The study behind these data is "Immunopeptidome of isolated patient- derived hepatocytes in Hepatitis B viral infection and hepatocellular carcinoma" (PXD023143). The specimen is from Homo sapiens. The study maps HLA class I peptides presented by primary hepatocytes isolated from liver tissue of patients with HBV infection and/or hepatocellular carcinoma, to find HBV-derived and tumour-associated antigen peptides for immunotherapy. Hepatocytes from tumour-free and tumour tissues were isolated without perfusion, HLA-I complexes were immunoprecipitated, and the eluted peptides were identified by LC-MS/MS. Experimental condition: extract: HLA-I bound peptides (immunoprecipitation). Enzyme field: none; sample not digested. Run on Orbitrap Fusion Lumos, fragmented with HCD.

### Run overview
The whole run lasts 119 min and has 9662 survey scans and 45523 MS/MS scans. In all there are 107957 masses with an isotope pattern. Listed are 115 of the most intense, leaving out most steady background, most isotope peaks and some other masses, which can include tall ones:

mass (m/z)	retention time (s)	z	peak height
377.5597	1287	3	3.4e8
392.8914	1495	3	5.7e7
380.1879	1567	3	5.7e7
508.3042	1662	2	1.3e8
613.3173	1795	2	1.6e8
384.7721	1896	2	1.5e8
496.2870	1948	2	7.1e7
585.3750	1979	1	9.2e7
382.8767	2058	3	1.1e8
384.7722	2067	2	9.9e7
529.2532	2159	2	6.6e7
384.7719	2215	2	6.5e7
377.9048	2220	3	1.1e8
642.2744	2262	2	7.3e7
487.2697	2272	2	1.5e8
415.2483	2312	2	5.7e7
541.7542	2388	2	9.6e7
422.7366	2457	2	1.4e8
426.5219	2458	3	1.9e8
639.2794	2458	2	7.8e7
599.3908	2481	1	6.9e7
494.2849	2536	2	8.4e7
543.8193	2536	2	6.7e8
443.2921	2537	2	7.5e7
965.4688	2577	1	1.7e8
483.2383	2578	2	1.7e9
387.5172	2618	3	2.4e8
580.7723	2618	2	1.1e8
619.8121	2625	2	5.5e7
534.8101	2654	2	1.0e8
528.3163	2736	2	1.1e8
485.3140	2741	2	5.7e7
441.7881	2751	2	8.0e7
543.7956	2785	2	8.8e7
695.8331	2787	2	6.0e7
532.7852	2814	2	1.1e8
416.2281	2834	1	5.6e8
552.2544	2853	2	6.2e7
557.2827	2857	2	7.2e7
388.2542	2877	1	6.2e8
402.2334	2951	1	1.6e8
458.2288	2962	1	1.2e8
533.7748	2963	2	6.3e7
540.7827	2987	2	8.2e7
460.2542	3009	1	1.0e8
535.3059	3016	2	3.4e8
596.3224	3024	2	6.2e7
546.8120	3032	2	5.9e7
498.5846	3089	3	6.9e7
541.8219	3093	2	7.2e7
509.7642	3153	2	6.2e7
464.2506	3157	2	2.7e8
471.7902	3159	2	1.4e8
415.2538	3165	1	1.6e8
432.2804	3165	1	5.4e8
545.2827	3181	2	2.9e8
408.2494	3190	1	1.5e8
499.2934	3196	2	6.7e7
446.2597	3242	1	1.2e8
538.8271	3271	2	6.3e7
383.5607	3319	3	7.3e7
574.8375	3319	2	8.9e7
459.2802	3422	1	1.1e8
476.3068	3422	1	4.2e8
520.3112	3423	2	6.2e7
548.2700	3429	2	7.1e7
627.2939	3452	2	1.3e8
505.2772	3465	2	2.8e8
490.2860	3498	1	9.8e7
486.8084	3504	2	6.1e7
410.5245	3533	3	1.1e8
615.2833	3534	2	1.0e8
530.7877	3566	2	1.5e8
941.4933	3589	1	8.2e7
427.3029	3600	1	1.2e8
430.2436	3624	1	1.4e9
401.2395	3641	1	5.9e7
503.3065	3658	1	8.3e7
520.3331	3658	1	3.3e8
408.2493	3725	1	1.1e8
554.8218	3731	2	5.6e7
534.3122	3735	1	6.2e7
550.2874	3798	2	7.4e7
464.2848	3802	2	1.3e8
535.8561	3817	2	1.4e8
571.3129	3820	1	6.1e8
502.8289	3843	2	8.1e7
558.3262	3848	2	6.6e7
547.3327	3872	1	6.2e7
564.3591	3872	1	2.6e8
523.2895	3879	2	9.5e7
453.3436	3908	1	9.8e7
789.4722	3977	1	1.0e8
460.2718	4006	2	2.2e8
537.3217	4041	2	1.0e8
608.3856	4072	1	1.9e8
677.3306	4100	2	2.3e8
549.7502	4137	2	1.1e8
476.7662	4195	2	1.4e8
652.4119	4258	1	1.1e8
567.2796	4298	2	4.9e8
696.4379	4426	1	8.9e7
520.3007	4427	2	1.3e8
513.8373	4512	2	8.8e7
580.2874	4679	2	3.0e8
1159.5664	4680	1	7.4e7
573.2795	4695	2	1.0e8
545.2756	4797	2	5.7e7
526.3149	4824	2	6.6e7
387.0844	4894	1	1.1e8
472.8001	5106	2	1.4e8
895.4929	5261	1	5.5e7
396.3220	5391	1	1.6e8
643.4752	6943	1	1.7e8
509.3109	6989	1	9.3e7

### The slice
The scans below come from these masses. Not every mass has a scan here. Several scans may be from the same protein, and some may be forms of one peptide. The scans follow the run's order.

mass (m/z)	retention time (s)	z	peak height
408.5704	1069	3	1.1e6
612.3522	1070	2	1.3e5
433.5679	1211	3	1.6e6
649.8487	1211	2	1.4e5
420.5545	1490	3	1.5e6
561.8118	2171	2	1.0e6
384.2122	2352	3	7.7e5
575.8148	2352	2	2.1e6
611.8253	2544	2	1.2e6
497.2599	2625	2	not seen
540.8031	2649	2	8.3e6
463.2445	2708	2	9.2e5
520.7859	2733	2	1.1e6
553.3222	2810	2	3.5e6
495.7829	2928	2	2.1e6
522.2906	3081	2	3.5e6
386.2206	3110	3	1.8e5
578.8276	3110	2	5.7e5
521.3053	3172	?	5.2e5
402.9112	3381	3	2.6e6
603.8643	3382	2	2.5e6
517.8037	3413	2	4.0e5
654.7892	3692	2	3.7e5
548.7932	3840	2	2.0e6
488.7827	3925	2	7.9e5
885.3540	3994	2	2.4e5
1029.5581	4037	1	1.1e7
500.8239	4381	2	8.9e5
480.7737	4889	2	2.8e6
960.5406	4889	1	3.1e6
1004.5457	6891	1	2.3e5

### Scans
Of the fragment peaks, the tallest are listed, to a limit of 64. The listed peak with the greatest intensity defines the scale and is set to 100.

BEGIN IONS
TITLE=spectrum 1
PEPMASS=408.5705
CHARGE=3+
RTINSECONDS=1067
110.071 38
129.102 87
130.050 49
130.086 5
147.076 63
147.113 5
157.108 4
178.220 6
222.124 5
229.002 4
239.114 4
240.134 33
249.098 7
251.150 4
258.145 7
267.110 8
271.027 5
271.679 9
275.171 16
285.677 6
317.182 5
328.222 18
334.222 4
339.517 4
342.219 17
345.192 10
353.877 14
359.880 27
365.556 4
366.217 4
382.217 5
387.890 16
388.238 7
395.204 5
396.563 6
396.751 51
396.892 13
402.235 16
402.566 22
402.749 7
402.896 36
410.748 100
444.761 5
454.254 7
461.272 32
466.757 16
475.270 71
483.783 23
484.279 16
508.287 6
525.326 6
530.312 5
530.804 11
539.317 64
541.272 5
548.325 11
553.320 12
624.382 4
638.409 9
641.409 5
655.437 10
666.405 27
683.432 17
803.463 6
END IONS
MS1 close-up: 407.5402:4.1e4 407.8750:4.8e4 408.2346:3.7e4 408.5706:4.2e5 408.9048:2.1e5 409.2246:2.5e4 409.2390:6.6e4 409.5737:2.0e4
Peak labels:
ion	m/z
y1	147.076
y2	275.171
y4	541.272
b2²⁺	157.108
b5²⁺	285.677
b6	683.432
b6²⁺	342.219
b7²⁺	410.748
b8²⁺	475.270
b9²⁺	539.317
y1-NH3	130.050
y2-NH3	258.145
b4-NH3	454.254
b5-NH3	553.320
b6-NH3	666.405
b7-NH3	803.463
b7-NH3²⁺	402.235
b8-NH3²⁺	466.757
b9-H2O²⁺	530.312
b9-NH3²⁺	530.804
a6	655.437
precursor-H2O³⁺	402.566
precursor-NH3³⁺	402.896
internal HE-CO	239.114
internal HE-H2O	249.098
internal IH	251.150
internal HE	267.110
internal HEK	395.204
internal IHEK	508.287
imm. H	110.071
Proposed peptide: RRTGVIHEKQ, 0.99
From: Protein PRRC1 (PRRC1, Q96M27)

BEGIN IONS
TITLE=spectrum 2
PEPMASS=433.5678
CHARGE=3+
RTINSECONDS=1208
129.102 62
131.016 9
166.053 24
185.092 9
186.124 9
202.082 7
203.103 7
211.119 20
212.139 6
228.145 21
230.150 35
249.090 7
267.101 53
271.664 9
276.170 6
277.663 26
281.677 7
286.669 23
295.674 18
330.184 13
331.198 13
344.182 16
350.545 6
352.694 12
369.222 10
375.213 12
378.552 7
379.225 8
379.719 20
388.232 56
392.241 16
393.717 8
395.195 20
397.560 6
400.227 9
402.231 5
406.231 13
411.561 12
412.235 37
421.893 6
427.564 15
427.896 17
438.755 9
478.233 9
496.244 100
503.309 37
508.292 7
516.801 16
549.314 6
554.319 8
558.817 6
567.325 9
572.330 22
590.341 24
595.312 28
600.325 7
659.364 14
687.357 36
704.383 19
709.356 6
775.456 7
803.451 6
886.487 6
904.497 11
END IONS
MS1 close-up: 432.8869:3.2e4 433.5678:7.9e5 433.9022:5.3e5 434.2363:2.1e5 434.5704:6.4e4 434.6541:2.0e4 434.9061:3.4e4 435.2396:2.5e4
Peak labels:
ion	m/z
y1	166.053
y2	267.101
y3	395.195
y4	496.244
y5	595.312
y6	709.356
b2	228.145
b3	375.213
b4	503.309
b5	590.341
b5²⁺	295.674
b6	704.383
b6²⁺	352.694
b7	803.451
b7²⁺	402.231
b8	904.497
b9²⁺	516.801
b10²⁺	567.325
y2-CH4SO	203.103
y2-H2O	249.090
y3-CH4SO	331.198
y4-H2O	478.233
b2-NH3	211.119
b5-H2O	572.330
b5-H2O²⁺	286.669
b6-NH3	687.357
b6-NH3²⁺	344.182
b7-NH3²⁺	393.717
b8-H2O	886.487
b9-NH3²⁺	508.292
b10-NH3²⁺	558.817
a7	775.456
precursor-CH4SO³⁺	412.235
precursor-H2O³⁺	427.564
precursor-NH3³⁺	427.896
internal SN	202.082
internal TK-H2O	212.139
internal TK	230.150
internal FK	276.170
Proposed peptide: ARFKSNVTKTM[+15.9949], 0.99
From: PRELI domain-containing protein 1, mitochondrial (PRELID1, Q9Y255)

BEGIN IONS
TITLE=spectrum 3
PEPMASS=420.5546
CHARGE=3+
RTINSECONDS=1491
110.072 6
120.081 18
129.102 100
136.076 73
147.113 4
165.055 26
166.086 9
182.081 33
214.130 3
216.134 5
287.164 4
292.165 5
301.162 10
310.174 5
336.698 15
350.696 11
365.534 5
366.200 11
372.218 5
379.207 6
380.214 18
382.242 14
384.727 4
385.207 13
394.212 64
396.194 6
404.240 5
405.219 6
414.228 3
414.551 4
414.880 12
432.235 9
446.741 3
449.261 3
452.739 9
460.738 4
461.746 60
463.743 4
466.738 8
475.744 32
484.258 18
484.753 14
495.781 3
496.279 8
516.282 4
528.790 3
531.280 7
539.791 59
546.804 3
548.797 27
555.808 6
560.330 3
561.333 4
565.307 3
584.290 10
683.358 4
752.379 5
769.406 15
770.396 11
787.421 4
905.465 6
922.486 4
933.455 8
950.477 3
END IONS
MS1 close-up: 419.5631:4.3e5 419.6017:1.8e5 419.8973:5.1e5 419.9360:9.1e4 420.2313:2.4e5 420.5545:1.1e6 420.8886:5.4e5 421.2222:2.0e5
Peak labels:
ion	m/z
y1	182.081
y2	310.174
b5²⁺	301.162
b6²⁺	350.696
b7	787.421
b7²⁺	394.212
b8	950.477
b8²⁺	475.744
b9²⁺	539.791
y2-H2O	292.165
b5-NH3	584.290
b6-NH3	683.358
b7-H2O	769.406
b7-NH3	770.396
b7-H2O²⁺	385.207
b8-NH3	933.455
b8-H2O²⁺	466.738
b9-NH3²⁺	531.280
a8	922.486
precursor-H2O³⁺	414.551
precursor-NH3³⁺	414.880
imm. Y	136.076
Proposed peptide: RRSSNVSYKY, 0.99
From: Cation-independent mannose-6-phosphate receptor (IGF2R, P11717)

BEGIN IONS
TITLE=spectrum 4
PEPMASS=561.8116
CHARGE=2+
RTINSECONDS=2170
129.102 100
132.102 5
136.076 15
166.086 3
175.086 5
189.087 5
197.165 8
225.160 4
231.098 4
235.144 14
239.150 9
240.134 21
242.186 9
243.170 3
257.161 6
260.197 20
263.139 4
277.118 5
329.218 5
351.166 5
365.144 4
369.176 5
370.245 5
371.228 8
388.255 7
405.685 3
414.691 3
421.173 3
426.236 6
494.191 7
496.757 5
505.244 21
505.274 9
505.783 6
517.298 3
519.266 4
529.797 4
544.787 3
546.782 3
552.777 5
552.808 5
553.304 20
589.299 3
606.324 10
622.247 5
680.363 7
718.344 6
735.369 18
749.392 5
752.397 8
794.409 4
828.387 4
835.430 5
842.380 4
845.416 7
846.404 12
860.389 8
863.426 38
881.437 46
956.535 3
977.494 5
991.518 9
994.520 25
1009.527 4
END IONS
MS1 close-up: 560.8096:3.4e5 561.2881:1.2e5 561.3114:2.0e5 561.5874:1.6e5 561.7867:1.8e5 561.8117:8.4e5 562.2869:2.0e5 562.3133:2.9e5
Peak labels:
ion	m/z
y1	132.102
y2	260.197
y3	388.255
y4	517.298
y5	680.363
y6	794.409
y7	881.437
y8	994.520
b2	242.186
b3	329.218
b5	606.324
b6	735.369
b7	863.426
b8	991.518
y2-NH3	243.170
y3-H2O	370.245
y3-NH3	371.228
y8-NH3	977.494
b2-NH3	225.160
b4-NH3	426.236
b5-NH3	589.299
b6-NH3	718.344
b7-H2O	845.416
b7-NH3	846.404
a7	835.430
precursor-H2O²⁺	552.808
precursor-NH3²⁺	553.304
internal QK	257.161
internal SNY	365.144
internal YEQ	421.173
internal SNYE	494.191
imm. Y	136.076
Proposed peptide: KLSNYEQKI, 0.99
From: Transport and Golgi organization protein 1 homolog (MIA3, Q5JRA6)

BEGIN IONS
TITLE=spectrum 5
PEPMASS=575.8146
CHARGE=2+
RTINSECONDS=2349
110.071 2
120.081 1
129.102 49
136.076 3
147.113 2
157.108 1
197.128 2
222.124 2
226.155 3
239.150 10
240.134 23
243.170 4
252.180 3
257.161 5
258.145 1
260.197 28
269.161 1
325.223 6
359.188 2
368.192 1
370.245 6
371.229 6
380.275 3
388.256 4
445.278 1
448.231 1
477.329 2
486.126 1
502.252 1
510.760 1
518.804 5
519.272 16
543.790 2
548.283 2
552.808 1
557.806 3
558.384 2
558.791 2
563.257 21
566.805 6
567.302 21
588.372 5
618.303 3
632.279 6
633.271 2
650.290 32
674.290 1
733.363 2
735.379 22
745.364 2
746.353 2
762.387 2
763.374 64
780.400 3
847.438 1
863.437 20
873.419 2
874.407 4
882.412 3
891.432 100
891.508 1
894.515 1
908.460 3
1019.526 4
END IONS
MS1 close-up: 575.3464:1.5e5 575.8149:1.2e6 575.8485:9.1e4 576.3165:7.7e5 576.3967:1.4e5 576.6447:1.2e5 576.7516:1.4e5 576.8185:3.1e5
Peak labels:
ion	m/z
y2	260.197
y3	388.256
y5	588.372
b3	448.231
b4	563.257
b5	650.290
b6	763.374
b7	891.432
b8	1019.526
y2-NH3	243.170
y3-H2O	370.245
y3-NH3	371.229
b5-H2O	632.279
b6-H2O	745.364
b6-NH3	746.353
b7-H2O	873.419
b7-NH3	874.407
a6	735.379
a7	863.437
precursor-H2O²⁺	566.805
precursor-NH3²⁺	567.302
internal QK	257.161
imm. Y	136.076
Proposed peptide: RQYDSIQKL, 0.99
From: Cystic fibrosis transmembrane conductance regulator (CFTR, P13569)

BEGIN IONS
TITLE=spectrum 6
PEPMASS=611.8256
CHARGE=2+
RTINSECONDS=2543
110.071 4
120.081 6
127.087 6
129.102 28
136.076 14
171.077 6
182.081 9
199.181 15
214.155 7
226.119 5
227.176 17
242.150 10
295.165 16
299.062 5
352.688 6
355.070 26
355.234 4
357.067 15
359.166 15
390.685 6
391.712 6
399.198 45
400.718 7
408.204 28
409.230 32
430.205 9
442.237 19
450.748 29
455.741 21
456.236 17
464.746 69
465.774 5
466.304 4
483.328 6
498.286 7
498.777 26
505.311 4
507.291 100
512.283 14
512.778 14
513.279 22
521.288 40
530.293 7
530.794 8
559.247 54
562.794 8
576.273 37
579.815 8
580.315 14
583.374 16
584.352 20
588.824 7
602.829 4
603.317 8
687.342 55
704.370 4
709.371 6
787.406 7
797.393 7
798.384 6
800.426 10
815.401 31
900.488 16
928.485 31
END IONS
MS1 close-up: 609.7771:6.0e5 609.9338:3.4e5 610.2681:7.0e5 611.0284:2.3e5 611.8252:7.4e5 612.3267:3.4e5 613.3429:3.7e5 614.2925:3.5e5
Peak labels:
ion	m/z
y1	182.081
y2	295.165
b3	359.166
b4	430.205
b5	559.247
b6	687.342
b7	815.401
b7²⁺	408.204
b8	928.485
b8²⁺	464.746
b9²⁺	521.288
b7-H2O	797.393
b7-H2O²⁺	399.198
b8-H2O²⁺	455.741
b8-NH3²⁺	456.236
b9-H2O²⁺	512.283
b9-NH3²⁺	512.778
a7	787.406
a8	900.488
precursor-NH3²⁺	603.317
internal LL-CO	199.181
internal QL-CO	214.155
internal LL	227.176
internal QL	242.150
internal QLL	355.234
internal KQLL	483.328
imm. Y	136.076
Proposed peptide: RSDAEKQLLY, 0.99
From: Tyrosine-protein kinase FRK (FRK, P42685)

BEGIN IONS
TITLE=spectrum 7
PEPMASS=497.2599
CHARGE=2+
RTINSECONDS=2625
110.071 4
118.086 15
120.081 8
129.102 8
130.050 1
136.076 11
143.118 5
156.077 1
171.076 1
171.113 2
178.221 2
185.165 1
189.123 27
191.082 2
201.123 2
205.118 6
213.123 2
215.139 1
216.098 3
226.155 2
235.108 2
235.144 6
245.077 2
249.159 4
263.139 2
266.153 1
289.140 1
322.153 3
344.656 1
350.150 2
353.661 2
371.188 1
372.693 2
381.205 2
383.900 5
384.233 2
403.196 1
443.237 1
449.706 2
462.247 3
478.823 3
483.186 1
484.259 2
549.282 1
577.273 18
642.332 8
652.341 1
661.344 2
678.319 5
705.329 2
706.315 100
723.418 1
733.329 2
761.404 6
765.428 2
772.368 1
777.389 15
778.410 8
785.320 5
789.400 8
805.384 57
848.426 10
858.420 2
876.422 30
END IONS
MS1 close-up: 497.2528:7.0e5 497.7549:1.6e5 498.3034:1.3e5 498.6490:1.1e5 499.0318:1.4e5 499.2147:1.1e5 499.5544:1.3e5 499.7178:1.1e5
Peak labels:
ion	m/z
y1	118.086
y2	205.118
b2	216.098
b4	443.237
b6	642.332
b7	789.400
b7-NH3	772.368
b8-H2O	858.420
a7	761.404
imm. F	120.081
Proposed peptide: SQARAQFSV, 0.99
From: Tensin-1 (TNS1, Q9HBL0)

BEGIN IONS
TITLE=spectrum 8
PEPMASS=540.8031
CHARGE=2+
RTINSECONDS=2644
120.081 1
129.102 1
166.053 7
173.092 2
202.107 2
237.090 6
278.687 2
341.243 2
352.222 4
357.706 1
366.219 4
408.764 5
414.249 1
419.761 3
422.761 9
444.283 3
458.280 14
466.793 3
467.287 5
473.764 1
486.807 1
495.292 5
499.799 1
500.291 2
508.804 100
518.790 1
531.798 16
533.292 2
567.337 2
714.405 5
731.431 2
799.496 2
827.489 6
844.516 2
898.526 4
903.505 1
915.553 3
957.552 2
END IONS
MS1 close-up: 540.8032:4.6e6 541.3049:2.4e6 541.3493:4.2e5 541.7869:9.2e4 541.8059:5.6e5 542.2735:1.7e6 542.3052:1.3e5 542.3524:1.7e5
Peak labels:
ion	m/z
y1	166.053
y2	237.090
b6	731.431
b6²⁺	366.219
b7	844.516
b7²⁺	422.761
b8	915.553
b8²⁺	458.280
y2-CH4SO	173.092
b4-H2O	467.287
b5-NH3	567.337
b6-NH3	714.405
b6-NH3²⁺	357.706
b7-NH3	827.489
b7-NH3²⁺	414.249
b8-NH3	898.526
precursor-CH4SO²⁺	508.804
precursor-H2O²⁺	531.798
imm. F	120.081
Proposed peptide: RRATVFLAM[+15.9949], 0.90
From: DnaJ homolog subfamily C member 3 (DNAJC3, Q13217)

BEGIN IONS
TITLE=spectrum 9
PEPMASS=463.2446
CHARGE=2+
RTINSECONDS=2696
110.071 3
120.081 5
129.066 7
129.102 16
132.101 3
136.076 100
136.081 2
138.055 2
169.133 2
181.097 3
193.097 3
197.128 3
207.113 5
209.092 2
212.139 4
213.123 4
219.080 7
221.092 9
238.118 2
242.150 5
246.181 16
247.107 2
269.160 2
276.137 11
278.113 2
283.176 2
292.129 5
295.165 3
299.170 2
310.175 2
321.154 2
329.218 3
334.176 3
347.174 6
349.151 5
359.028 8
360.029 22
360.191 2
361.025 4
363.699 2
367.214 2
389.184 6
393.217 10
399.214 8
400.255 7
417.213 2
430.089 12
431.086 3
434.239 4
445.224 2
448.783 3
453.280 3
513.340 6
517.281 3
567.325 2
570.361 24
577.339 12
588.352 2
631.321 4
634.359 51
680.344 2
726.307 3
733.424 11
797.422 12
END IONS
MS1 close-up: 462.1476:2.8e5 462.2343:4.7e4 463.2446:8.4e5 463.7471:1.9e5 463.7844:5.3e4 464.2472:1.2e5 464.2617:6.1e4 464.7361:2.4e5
Peak labels:
ion	m/z
y2	246.181
y3	393.217
y5	577.339
y6	634.359
y7	797.422
y7²⁺	399.214
b2	129.066
b3	292.129
b4	349.151
y3-CH4SO	329.218
y4-CH4SO	400.255
y5-CH4SO	513.340
y6-CH4SO	570.361
y7-CH4SO	733.424
y7-CH4SO²⁺	367.214
a4	321.154
internal YG-CO	193.097
internal AM[+15.9949]	219.080
internal YG	221.092
internal GLA	242.150
internal M[+15.9949]K	276.137
internal YGL	334.176
internal AM[+15.9949]K	347.174
internal GLAM[+15.9949]	389.184
imm. Y	136.076
Proposed peptide: GAYGLAM[+15.9949]KV, 0.98
From: Tensin-1 (TNS1, Q9HBL0) (or a close relative)

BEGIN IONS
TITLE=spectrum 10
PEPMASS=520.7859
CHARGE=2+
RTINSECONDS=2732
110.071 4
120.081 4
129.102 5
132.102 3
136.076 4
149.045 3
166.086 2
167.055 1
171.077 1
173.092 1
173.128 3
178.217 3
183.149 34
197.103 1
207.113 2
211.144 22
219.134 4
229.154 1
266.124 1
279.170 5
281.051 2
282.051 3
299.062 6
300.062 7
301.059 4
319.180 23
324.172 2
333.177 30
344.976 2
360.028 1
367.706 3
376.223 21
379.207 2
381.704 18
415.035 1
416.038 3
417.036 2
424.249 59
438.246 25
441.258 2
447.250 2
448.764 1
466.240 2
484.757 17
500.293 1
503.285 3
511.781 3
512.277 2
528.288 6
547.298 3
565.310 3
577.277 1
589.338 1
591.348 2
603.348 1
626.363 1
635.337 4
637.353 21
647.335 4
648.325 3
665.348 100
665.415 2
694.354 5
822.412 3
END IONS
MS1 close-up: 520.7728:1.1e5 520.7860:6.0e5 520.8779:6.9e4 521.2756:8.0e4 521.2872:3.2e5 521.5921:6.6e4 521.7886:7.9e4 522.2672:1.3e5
Peak labels:
ion	m/z
y1	166.086
y2	279.170
y3	376.223
b4	441.258
b5	528.288
b6	665.348
b6²⁺	333.177
b7²⁺	381.704
b8²⁺	438.246
b2-NH3	197.103
b6-H2O	647.335
b6-NH3	648.325
b6-H2O²⁺	324.172
a5	500.293
a6	637.353
precursor-H2O²⁺	511.781
precursor-NH3²⁺	512.277
internal PI-CO	183.149
internal PI	211.144
imm. H	110.071
imm. F	120.081
Proposed peptide: GRLNSHPIF, 0.99
From: Cation-independent mannose-6-phosphate receptor (IGF2R, P11717)

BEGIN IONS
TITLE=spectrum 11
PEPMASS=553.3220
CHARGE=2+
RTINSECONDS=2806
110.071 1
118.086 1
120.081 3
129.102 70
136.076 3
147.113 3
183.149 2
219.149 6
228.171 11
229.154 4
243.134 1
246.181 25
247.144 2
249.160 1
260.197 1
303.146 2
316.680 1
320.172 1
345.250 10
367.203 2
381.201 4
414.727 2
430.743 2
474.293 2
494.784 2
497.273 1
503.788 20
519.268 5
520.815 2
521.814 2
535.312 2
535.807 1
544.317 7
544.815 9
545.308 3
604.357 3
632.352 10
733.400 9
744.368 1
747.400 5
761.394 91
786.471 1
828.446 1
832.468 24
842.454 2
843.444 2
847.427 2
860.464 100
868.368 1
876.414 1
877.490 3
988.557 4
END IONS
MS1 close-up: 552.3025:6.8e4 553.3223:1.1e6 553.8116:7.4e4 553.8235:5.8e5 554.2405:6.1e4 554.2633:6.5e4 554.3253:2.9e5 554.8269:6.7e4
Peak labels:
ion	m/z
y1	118.086
y2	246.181
y3	345.250
y4	474.293
y7	786.471
b2	320.172
b4	519.268
b5	632.352
b5²⁺	316.680
b6	761.394
b6²⁺	381.201
b7	860.464
b8	988.557
b8²⁺	494.784
y2-H2O	228.171
y2-NH3	229.154
b2-NH3	303.146
b6-NH3	744.368
b7-H2O	842.454
b7-NH3	843.444
a5	604.357
a6	733.400
a7	832.468
precursor-H2O²⁺	544.317
internal LE	243.134
imm. Y	136.076
precursor-H2O²⁺+i	544.815
Proposed peptide: YRAQLEVKV, 0.99
From: Pleckstrin homology domain-containing family O member 2 (PLEKHO2, Q8TD55)

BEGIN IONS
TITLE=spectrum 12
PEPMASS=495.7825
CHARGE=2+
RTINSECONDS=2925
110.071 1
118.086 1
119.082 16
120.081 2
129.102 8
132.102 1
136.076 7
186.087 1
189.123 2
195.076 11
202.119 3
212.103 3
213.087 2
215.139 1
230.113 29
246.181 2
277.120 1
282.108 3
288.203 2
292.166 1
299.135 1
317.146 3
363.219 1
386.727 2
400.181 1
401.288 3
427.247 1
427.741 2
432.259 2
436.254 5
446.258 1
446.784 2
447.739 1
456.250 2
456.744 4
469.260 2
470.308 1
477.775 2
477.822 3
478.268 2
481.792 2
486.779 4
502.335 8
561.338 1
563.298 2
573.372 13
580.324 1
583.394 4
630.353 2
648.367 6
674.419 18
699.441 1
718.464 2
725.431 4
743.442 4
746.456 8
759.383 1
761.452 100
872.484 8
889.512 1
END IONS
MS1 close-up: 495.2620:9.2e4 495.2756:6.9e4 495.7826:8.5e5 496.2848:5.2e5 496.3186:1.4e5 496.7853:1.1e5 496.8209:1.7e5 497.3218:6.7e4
Peak labels:
ion	m/z
y1	132.102
y2	288.203
y3	401.288
y4	502.335
y5	573.372
y6	674.419
y7	761.452
y8	889.512
b2	230.113
b3	317.146
y7-H2O	743.442
y8-NH3	872.484
y8-H2O²⁺	436.254
b2-H2O	212.103
b2-NH3	213.087
b3-H2O	299.135
b4-H2O	400.181
a2	202.119
precursor-H2O²⁺	486.779
internal TL	215.139
Proposed peptide: TQSTATLRI, 0.99
From: Transmembrane channel-like protein 6 (TMC6, Q7Z403)

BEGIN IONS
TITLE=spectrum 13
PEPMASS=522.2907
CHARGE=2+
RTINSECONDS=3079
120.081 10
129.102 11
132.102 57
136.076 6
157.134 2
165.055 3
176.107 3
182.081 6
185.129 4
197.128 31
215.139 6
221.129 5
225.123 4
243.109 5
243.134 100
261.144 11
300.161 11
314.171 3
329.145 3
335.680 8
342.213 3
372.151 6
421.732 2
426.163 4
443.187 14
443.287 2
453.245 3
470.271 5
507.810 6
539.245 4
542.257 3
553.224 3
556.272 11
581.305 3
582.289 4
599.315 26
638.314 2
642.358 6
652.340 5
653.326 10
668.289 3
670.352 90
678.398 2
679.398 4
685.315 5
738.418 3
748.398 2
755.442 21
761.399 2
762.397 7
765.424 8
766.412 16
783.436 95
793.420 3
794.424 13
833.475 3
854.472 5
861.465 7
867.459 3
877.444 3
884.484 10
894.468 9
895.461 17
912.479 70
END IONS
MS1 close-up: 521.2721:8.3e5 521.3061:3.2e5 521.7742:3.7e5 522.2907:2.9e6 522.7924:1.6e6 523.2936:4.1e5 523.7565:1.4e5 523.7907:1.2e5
Peak labels:
ion	m/z
y1	132.102
y2	261.144
b3	342.213
b4	470.271
b5	599.315
b5²⁺	300.161
b6	670.352
b6²⁺	335.680
b7	783.436
b8	912.479
y2-H2O	243.134
b4-NH3	453.245
b5-H2O	581.305
b5-NH3	582.289
b6-H2O	652.340
b6-NH3	653.326
b7-H2O	765.424
b7-NH3	766.412
b8-H2O	894.468
a6	642.358
a7	755.442
a8	884.484
internal AL-CO	157.134
internal AL	185.129
internal NQ	243.109
internal EAL	314.171
internal QEA	329.145
internal NQE	372.151
internal NQEA	443.187
Proposed peptide: KVNQEALEI, 0.95
From: Guanylate-binding protein 5 (GBP5, Q96PP8)

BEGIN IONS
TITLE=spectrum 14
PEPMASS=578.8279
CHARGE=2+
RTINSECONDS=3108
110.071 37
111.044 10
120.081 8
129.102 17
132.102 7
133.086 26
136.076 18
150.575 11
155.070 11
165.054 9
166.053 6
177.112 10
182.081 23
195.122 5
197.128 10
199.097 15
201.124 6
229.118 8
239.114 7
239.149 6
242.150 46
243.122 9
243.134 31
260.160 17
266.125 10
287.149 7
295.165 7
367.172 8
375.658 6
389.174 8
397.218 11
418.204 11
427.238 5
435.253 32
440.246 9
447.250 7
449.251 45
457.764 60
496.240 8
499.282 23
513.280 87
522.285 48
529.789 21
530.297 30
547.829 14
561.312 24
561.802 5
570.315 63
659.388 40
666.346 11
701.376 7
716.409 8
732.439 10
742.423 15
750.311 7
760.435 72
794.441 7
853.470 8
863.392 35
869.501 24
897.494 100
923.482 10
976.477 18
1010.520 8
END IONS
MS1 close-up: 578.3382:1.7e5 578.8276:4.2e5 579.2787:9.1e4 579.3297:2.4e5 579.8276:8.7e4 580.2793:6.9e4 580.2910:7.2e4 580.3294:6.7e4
Peak labels:
ion	m/z
y1	132.102
y2	260.160
y3	397.218
b5	659.388
b6	760.435
b7	897.494
b7²⁺	449.251
b8²⁺	513.280
y2-H2O	242.150
y2-NH3	243.134
b6-H2O	742.423
b7-H2O²⁺	440.246
a6	732.439
a7	869.501
precursor-NH3²⁺	570.315
internal TH	239.114
internal HQ	266.125
internal THQ	367.172
imm. H	110.071
imm. F	120.081
Proposed peptide: RIIFETHQI, 0.99
From: Receptor activity-modifying protein 2 (RAMP2, O60895)
Probable co-eluting peptide: M[+15.9949]SEERTLLY, charge 2, m/z 579.28; its peaks: y1 182.081, y2 295.165, b6 750.311, y6 794.441, b7 863.392, y7 923.482, b8 976.477, y8 1010.520

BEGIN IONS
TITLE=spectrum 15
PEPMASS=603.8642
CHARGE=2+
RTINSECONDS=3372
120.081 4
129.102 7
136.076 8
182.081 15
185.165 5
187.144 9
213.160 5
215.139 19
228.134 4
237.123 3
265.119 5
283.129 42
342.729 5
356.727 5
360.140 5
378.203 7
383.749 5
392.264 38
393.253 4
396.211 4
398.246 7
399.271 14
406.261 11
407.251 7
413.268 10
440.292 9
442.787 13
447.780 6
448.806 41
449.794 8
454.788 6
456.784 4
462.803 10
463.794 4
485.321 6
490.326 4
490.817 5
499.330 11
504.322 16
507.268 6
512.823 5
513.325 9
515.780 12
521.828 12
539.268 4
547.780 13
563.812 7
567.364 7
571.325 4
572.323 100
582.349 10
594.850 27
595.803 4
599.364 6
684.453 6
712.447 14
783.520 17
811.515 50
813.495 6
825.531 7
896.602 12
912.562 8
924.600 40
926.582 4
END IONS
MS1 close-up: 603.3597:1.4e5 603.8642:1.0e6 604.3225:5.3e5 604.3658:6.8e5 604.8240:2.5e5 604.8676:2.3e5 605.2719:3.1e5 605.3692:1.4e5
Peak labels:
ion	m/z
y1	182.081
y2	283.129
y3	396.211
b4	485.321
b5	599.364
b6	712.447
b6²⁺	356.727
b7	811.515
b7²⁺	406.261
b8	924.600
b8²⁺	462.803
b9²⁺	513.325
y2-H2O	265.119
y3-H2O	378.203
b9-H2O²⁺	504.322
a6	684.453
a7	783.520
a8	896.602
imm. Y	136.076
Proposed peptide: SRLKNLVLTY, 0.99
From: Guanylate-binding protein 5 (GBP5, Q96PP8)

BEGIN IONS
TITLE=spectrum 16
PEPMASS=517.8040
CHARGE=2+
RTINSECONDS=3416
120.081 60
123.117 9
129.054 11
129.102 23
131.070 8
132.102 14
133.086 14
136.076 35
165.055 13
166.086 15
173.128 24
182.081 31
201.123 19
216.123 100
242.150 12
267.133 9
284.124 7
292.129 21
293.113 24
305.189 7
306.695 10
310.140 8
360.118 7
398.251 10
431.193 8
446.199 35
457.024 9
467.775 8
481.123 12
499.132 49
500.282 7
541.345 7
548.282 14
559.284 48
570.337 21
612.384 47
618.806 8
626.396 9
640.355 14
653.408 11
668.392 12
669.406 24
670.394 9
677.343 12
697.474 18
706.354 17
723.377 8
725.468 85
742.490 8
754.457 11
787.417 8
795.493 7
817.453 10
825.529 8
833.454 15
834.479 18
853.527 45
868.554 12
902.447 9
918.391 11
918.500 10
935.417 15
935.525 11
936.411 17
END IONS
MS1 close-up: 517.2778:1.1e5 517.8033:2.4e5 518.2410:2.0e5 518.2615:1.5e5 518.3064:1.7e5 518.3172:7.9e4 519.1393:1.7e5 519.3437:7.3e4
Peak labels:
ion	m/z
y1	182.081
y2	310.140
y7	834.479
y8	935.525
b2	201.123
b5	541.345
b6	612.384
b6²⁺	306.695
b7	725.468
b8	853.527
y2-H2O	292.129
y2-NH3	293.113
y7-NH3	817.453
y8-NH3	918.500
a2	173.128
a7	697.474
a8	825.529
imm. Y	136.076
Proposed peptide: VTARIALQY, 0.99
From: Trans-3-hydroxy-L-proline dehydratase (L3HYPDH, Q96EM0)

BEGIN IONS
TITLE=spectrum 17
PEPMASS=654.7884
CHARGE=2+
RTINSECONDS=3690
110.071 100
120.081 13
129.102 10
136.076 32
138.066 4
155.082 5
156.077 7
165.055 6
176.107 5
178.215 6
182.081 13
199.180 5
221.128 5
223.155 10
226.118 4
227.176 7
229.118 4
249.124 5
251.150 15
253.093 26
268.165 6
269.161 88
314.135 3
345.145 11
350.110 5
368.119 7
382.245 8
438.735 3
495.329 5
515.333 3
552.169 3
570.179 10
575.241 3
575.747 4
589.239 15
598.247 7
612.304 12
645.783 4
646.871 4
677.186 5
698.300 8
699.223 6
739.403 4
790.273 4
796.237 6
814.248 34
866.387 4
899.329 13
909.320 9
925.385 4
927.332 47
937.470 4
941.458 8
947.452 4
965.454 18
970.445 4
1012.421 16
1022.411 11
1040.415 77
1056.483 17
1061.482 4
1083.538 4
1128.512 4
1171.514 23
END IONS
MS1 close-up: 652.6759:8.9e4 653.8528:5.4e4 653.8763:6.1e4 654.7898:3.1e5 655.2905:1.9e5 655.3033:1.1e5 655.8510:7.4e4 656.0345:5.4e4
Peak labels:
ion	m/z
y2	269.161
y3	382.245
y4	495.329
y6	739.403
y8	941.458
y9	1056.483
y10	1171.514
b2	253.093
b3	368.119
b5	570.179
b6	699.223
b6²⁺	350.110
b7	814.248
b8	927.332
b9	1040.415
b10²⁺	589.239
y2-H2O	251.150
b5-H2O	552.169
b7-H2O	796.237
b8-H2O	909.320
b9-H2O	1022.411
a9	1012.421
precursor-H2O²⁺	645.783
internal LL-CO	199.180
internal LL	227.176
internal DL	229.118
imm. H	110.071
Proposed peptide: HDDSDEDLLHI, 0.99
From: Cation-independent mannose-6-phosphate receptor (IGF2R, P11717)

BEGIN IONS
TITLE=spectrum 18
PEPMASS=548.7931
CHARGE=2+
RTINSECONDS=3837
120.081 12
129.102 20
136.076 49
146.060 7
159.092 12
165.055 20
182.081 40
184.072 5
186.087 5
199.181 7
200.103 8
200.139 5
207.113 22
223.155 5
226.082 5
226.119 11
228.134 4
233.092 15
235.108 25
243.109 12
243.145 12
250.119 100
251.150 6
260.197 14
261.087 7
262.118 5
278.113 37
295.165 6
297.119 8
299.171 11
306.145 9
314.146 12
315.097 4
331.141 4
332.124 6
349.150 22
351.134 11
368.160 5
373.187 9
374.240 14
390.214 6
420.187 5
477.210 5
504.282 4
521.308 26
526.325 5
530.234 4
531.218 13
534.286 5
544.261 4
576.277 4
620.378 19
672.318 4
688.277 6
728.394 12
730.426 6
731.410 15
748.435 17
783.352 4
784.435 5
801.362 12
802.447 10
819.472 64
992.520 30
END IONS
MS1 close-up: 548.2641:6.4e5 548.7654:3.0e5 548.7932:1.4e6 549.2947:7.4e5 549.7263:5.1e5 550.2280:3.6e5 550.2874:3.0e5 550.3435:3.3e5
Peak labels:
ion	m/z
y2	260.197
y3	374.240
y4	521.308
y5	620.378
y6	748.435
y7	819.472
b2	278.113
b3	349.150
b4	477.210
b5	576.277
y4-NH3	504.282
y6-NH3	731.410
y7-NH3	802.447
b2-NH3	261.087
b3-H2O	331.141
b3-NH3	332.124
a2	250.119
internal AQ	200.103
internal QV-CO	200.139
internal YA-CO	207.113
internal QV	228.134
internal YA	235.108
internal NK	243.145
internal FN	262.118
internal AQV	299.171
internal FNK	390.214
imm. F	120.081
imm. Y	136.076
Proposed peptide: NYAQVFNKL, 0.99
From: eIF5-mimic protein 1 (BZW2, Q9Y6E2)

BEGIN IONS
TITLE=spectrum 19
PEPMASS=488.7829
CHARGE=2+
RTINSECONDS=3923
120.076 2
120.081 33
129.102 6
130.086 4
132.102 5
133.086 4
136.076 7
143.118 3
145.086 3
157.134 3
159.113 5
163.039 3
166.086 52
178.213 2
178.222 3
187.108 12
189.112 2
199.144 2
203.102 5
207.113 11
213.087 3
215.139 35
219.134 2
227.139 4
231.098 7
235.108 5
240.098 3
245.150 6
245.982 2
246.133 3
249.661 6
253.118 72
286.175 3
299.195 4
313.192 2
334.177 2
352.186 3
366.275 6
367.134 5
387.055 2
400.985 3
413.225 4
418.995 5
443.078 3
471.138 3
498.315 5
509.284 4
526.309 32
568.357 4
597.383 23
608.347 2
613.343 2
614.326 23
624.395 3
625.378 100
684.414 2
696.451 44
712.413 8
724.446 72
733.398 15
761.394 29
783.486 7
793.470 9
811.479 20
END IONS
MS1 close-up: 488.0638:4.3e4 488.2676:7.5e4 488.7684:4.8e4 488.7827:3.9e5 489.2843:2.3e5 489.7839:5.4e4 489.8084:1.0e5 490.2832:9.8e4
Peak labels:
ion	m/z
y1	166.086
y2	253.118
y3	352.186
b4	413.225
b5	526.309
b6	625.378
b6²⁺	313.192
b7	724.446
b8	811.479
y2-H2O	235.108
y3-H2O	334.177
b5-NH3	509.284
b6-NH3	608.347
b8-H2O	793.470
a5	498.315
a6	597.383
a7	696.451
a8	783.486
internal VS-CO	159.113
internal VS	187.108
internal VV	199.144
internal VVS	286.175
imm. F	120.081
Proposed peptide: ARNALVVSF, 0.99
From: Sodium-independent sulfate anion transporter (SLC26A11, Q86WA9)

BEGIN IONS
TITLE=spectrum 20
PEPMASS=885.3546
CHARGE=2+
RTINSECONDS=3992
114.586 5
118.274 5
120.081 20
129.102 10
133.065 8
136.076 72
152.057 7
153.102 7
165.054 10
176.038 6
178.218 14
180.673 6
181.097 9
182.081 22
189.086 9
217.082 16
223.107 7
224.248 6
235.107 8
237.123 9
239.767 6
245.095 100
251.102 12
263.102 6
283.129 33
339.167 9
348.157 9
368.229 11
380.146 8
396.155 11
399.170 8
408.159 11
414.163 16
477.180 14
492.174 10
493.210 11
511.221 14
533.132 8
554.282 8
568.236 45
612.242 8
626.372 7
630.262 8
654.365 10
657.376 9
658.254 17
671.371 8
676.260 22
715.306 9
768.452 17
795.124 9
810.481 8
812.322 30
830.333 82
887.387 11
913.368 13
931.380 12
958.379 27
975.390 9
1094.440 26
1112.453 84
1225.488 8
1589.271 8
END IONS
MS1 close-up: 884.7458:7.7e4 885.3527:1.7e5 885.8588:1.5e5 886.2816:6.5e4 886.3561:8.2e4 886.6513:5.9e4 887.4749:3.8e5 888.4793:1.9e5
Peak labels:
ion	m/z
y1	182.081
y2	283.129
y9	958.379
y11	1112.453
b2	251.102
b3	414.163
b4	511.221
b5	658.254
b7	812.322
b12	1225.488
y3-H2O	380.146
y11-H2O	1094.440
b3-H2O	396.155
b4-H2O	493.210
a2	223.107
a5	630.262
internal DT-CO	189.086
internal DT	217.082
internal DF-CO	235.107
internal PM[+15.9949]	245.095
internal DF	263.102
internal PGPS	339.167
internal SYP	348.157
internal PM[+15.9949]PG	399.170
internal YPM[+15.9949]	408.159
imm. F	120.081
imm. Y	136.076
Proposed peptide: YSYPM[+15.9949]PGPSGGDFDTY, 0.99
From: Mucin-5B (MUC5B, Q9HC84)

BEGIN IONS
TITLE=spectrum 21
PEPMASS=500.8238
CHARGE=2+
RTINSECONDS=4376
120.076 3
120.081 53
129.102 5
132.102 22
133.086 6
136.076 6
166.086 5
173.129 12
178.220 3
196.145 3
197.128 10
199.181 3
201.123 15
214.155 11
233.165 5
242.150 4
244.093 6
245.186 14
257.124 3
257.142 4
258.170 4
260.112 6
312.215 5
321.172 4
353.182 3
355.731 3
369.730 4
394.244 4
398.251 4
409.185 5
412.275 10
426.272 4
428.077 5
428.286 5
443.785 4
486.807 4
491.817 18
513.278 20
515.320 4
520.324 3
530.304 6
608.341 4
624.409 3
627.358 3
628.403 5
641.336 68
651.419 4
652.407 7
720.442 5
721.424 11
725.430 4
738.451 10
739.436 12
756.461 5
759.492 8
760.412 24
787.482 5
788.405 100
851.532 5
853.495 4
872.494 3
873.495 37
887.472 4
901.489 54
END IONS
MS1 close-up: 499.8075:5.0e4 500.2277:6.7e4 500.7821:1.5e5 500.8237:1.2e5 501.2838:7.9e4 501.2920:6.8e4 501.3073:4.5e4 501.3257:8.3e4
Peak labels:
ion	m/z
y1	132.102
y2	245.186
y7	759.492
b2	242.150
b7	756.461
b6-H2O	651.419
b6-NH3	652.407
b7-H2O	738.451
b7-NH3	739.436
b7-H2O²⁺	369.730
b8-H2O	851.532
b8-H2O²⁺	426.272
a2	214.155
precursor-H2O²⁺	491.817
Proposed peptide: QLSKVISLI, 0.90
From: Sarcoplasmic/endoplasmic reticulum calcium ATPase 1 (ATP2A1, O14983) (or a close relative)

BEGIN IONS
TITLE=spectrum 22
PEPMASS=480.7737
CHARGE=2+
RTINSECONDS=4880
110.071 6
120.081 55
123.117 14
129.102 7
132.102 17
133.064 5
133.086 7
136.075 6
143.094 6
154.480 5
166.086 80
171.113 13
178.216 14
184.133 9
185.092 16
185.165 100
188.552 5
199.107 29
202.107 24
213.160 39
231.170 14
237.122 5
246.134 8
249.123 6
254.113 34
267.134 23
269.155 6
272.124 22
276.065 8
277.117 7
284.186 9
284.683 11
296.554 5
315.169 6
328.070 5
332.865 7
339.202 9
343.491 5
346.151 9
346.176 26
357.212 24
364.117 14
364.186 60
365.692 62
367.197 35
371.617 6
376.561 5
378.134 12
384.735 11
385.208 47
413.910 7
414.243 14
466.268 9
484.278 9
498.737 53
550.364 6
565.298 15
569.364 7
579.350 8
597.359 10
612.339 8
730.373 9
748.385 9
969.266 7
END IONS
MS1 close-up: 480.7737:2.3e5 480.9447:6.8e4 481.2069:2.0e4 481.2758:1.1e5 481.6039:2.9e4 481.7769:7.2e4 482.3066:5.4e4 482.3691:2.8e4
Peak labels:
ion	m/z
y1	166.086
y2	267.134
y3	364.186
y7	748.385
b2	213.160
b5	484.278
b6	597.359
y2-H2O	249.123
y3-H2O	346.176
y7-H2O	730.373
b5-H2O	466.268
b6-H2O	579.350
a2	185.165
a6	569.364
internal PSS-H2O	254.113
internal PSS	272.124
internal LPSS	385.208
imm. F	120.081
Proposed peptide: VLPSSLPTF, 0.99
From: Mucin-5B (MUC5B, Q9HC84)

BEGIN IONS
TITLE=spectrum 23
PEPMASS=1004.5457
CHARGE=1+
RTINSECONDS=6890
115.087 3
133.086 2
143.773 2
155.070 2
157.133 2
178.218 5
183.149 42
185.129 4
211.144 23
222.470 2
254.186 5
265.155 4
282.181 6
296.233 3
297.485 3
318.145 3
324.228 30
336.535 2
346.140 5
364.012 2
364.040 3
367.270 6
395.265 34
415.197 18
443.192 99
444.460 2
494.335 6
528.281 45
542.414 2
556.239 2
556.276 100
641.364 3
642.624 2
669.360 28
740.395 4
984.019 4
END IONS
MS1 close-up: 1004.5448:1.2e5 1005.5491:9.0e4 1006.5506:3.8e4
Peak labels:
ion	m/z
y2	265.155
b3	346.140
b4	443.192
b5	556.276
b6	669.360
b7	740.395
a3	318.145
a4	415.197
a5	528.281
a6	641.364
internal LA-CO	157.133
internal PL-CO	183.149
internal LA	185.129
internal PL	211.144
internal APL	282.181
internal PLL	324.228
internal APLL	395.265
internal PLLAV	494.335
Proposed peptide: [-17.0265]-QYAPLLAVF, 0.99
From: eIF5-mimic protein 1 (BZW2, Q9Y6E2)

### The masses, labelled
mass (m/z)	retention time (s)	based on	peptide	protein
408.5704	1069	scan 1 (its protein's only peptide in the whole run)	RRTGVIHEKQ	PRRC1 (rests on one peptide)
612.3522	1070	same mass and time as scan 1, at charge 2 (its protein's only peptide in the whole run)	RRTGVIHEKQ	PRRC1 (rests on one peptide)
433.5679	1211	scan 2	ARFKSNVTKTM[+15.9949]	PRELID1
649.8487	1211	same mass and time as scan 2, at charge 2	ARFKSNVTKTM[+15.9949]	PRELID1
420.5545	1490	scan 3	RRSSNVSYKY	IGF2R
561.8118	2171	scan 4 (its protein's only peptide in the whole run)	KLSNYEQKI	MIA3 (rests on one peptide)
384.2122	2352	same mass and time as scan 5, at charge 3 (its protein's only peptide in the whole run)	RQYDSIQKL	CFTR (rests on one peptide)
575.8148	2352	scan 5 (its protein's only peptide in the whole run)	RQYDSIQKL	CFTR (rests on one peptide)
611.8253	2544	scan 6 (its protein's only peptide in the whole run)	RSDAEKQLLY	FRK (rests on one peptide)
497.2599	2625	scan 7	SQARAQFSV	TNS1
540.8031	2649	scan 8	RRATVFLAM[+15.9949]	DNAJC3
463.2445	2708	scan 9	GAYGLAM[+15.9949]KV	TNS1 (or a close relative)
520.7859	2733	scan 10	GRLNSHPIF	IGF2R
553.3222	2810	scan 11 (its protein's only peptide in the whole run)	YRAQLEVKV	PLEKHO2 (rests on one peptide)
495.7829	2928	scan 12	TQSTATLRI	TMC6
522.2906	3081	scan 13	KVNQEALEI	GBP5
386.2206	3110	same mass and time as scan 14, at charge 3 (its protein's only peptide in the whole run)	RIIFETHQI	RAMP2 (rests on one peptide)
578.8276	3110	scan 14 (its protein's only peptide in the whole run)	RIIFETHQI	RAMP2 (rests on one peptide)
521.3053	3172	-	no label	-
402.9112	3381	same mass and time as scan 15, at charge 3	SRLKNLVLTY	GBP5
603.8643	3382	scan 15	SRLKNLVLTY	GBP5
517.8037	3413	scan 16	VTARIALQY	L3HYPDH
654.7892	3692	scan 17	HDDSDEDLLHI	IGF2R
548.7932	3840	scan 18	NYAQVFNKL	BZW2
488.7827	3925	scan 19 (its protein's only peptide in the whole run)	ARNALVVSF	SLC26A11 (rests on one peptide)
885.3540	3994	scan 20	YSYPM[+15.9949]PGPSGGDFDTY	MUC5B
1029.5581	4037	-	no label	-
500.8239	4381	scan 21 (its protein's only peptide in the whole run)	QLSKVISLI	ATP2A1 (or a close relative) (rests on one peptide)
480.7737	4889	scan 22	VLPSSLPTF	MUC5B
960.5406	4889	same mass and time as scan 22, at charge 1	VLPSSLPTF	MUC5B
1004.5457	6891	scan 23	[-17.0265]-QYAPLLAVF	BZW2

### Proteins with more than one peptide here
- Scans 3, 10 and 17: 3 peptides of Cation-independent mannose-6-phosphate receptor (IGF2R, P11717). These scans cover residues 896-904, 2344-2353 and 2481-2491 of its 2491 residues.
- Scans 7 and 9: 2 peptides of Tensin-1 (TNS1, Q9HBL0). These scans cover residues 1264-1272 and 1599-1607 of its 1839 residues. 1 of the peptides could also come from a close relative.
- Scans 13 and 15: 2 peptides of Guanylate-binding protein 5 (GBP5, Q96PP8). These scans cover residues 22-30 and 289-298 of its 586 residues.
- Scans 18 and 23: 2 peptides of eIF5-mimic protein 1 (BZW2, Q9Y6E2). These scans cover residues 110-118 and 324-332 of its 419 residues.
- Scans 20 and 22: 2 peptides of Mucin-5B (MUC5B, Q9HC84). These scans cover residues 2326-2341 and 4908-4916 of its 5762 residues.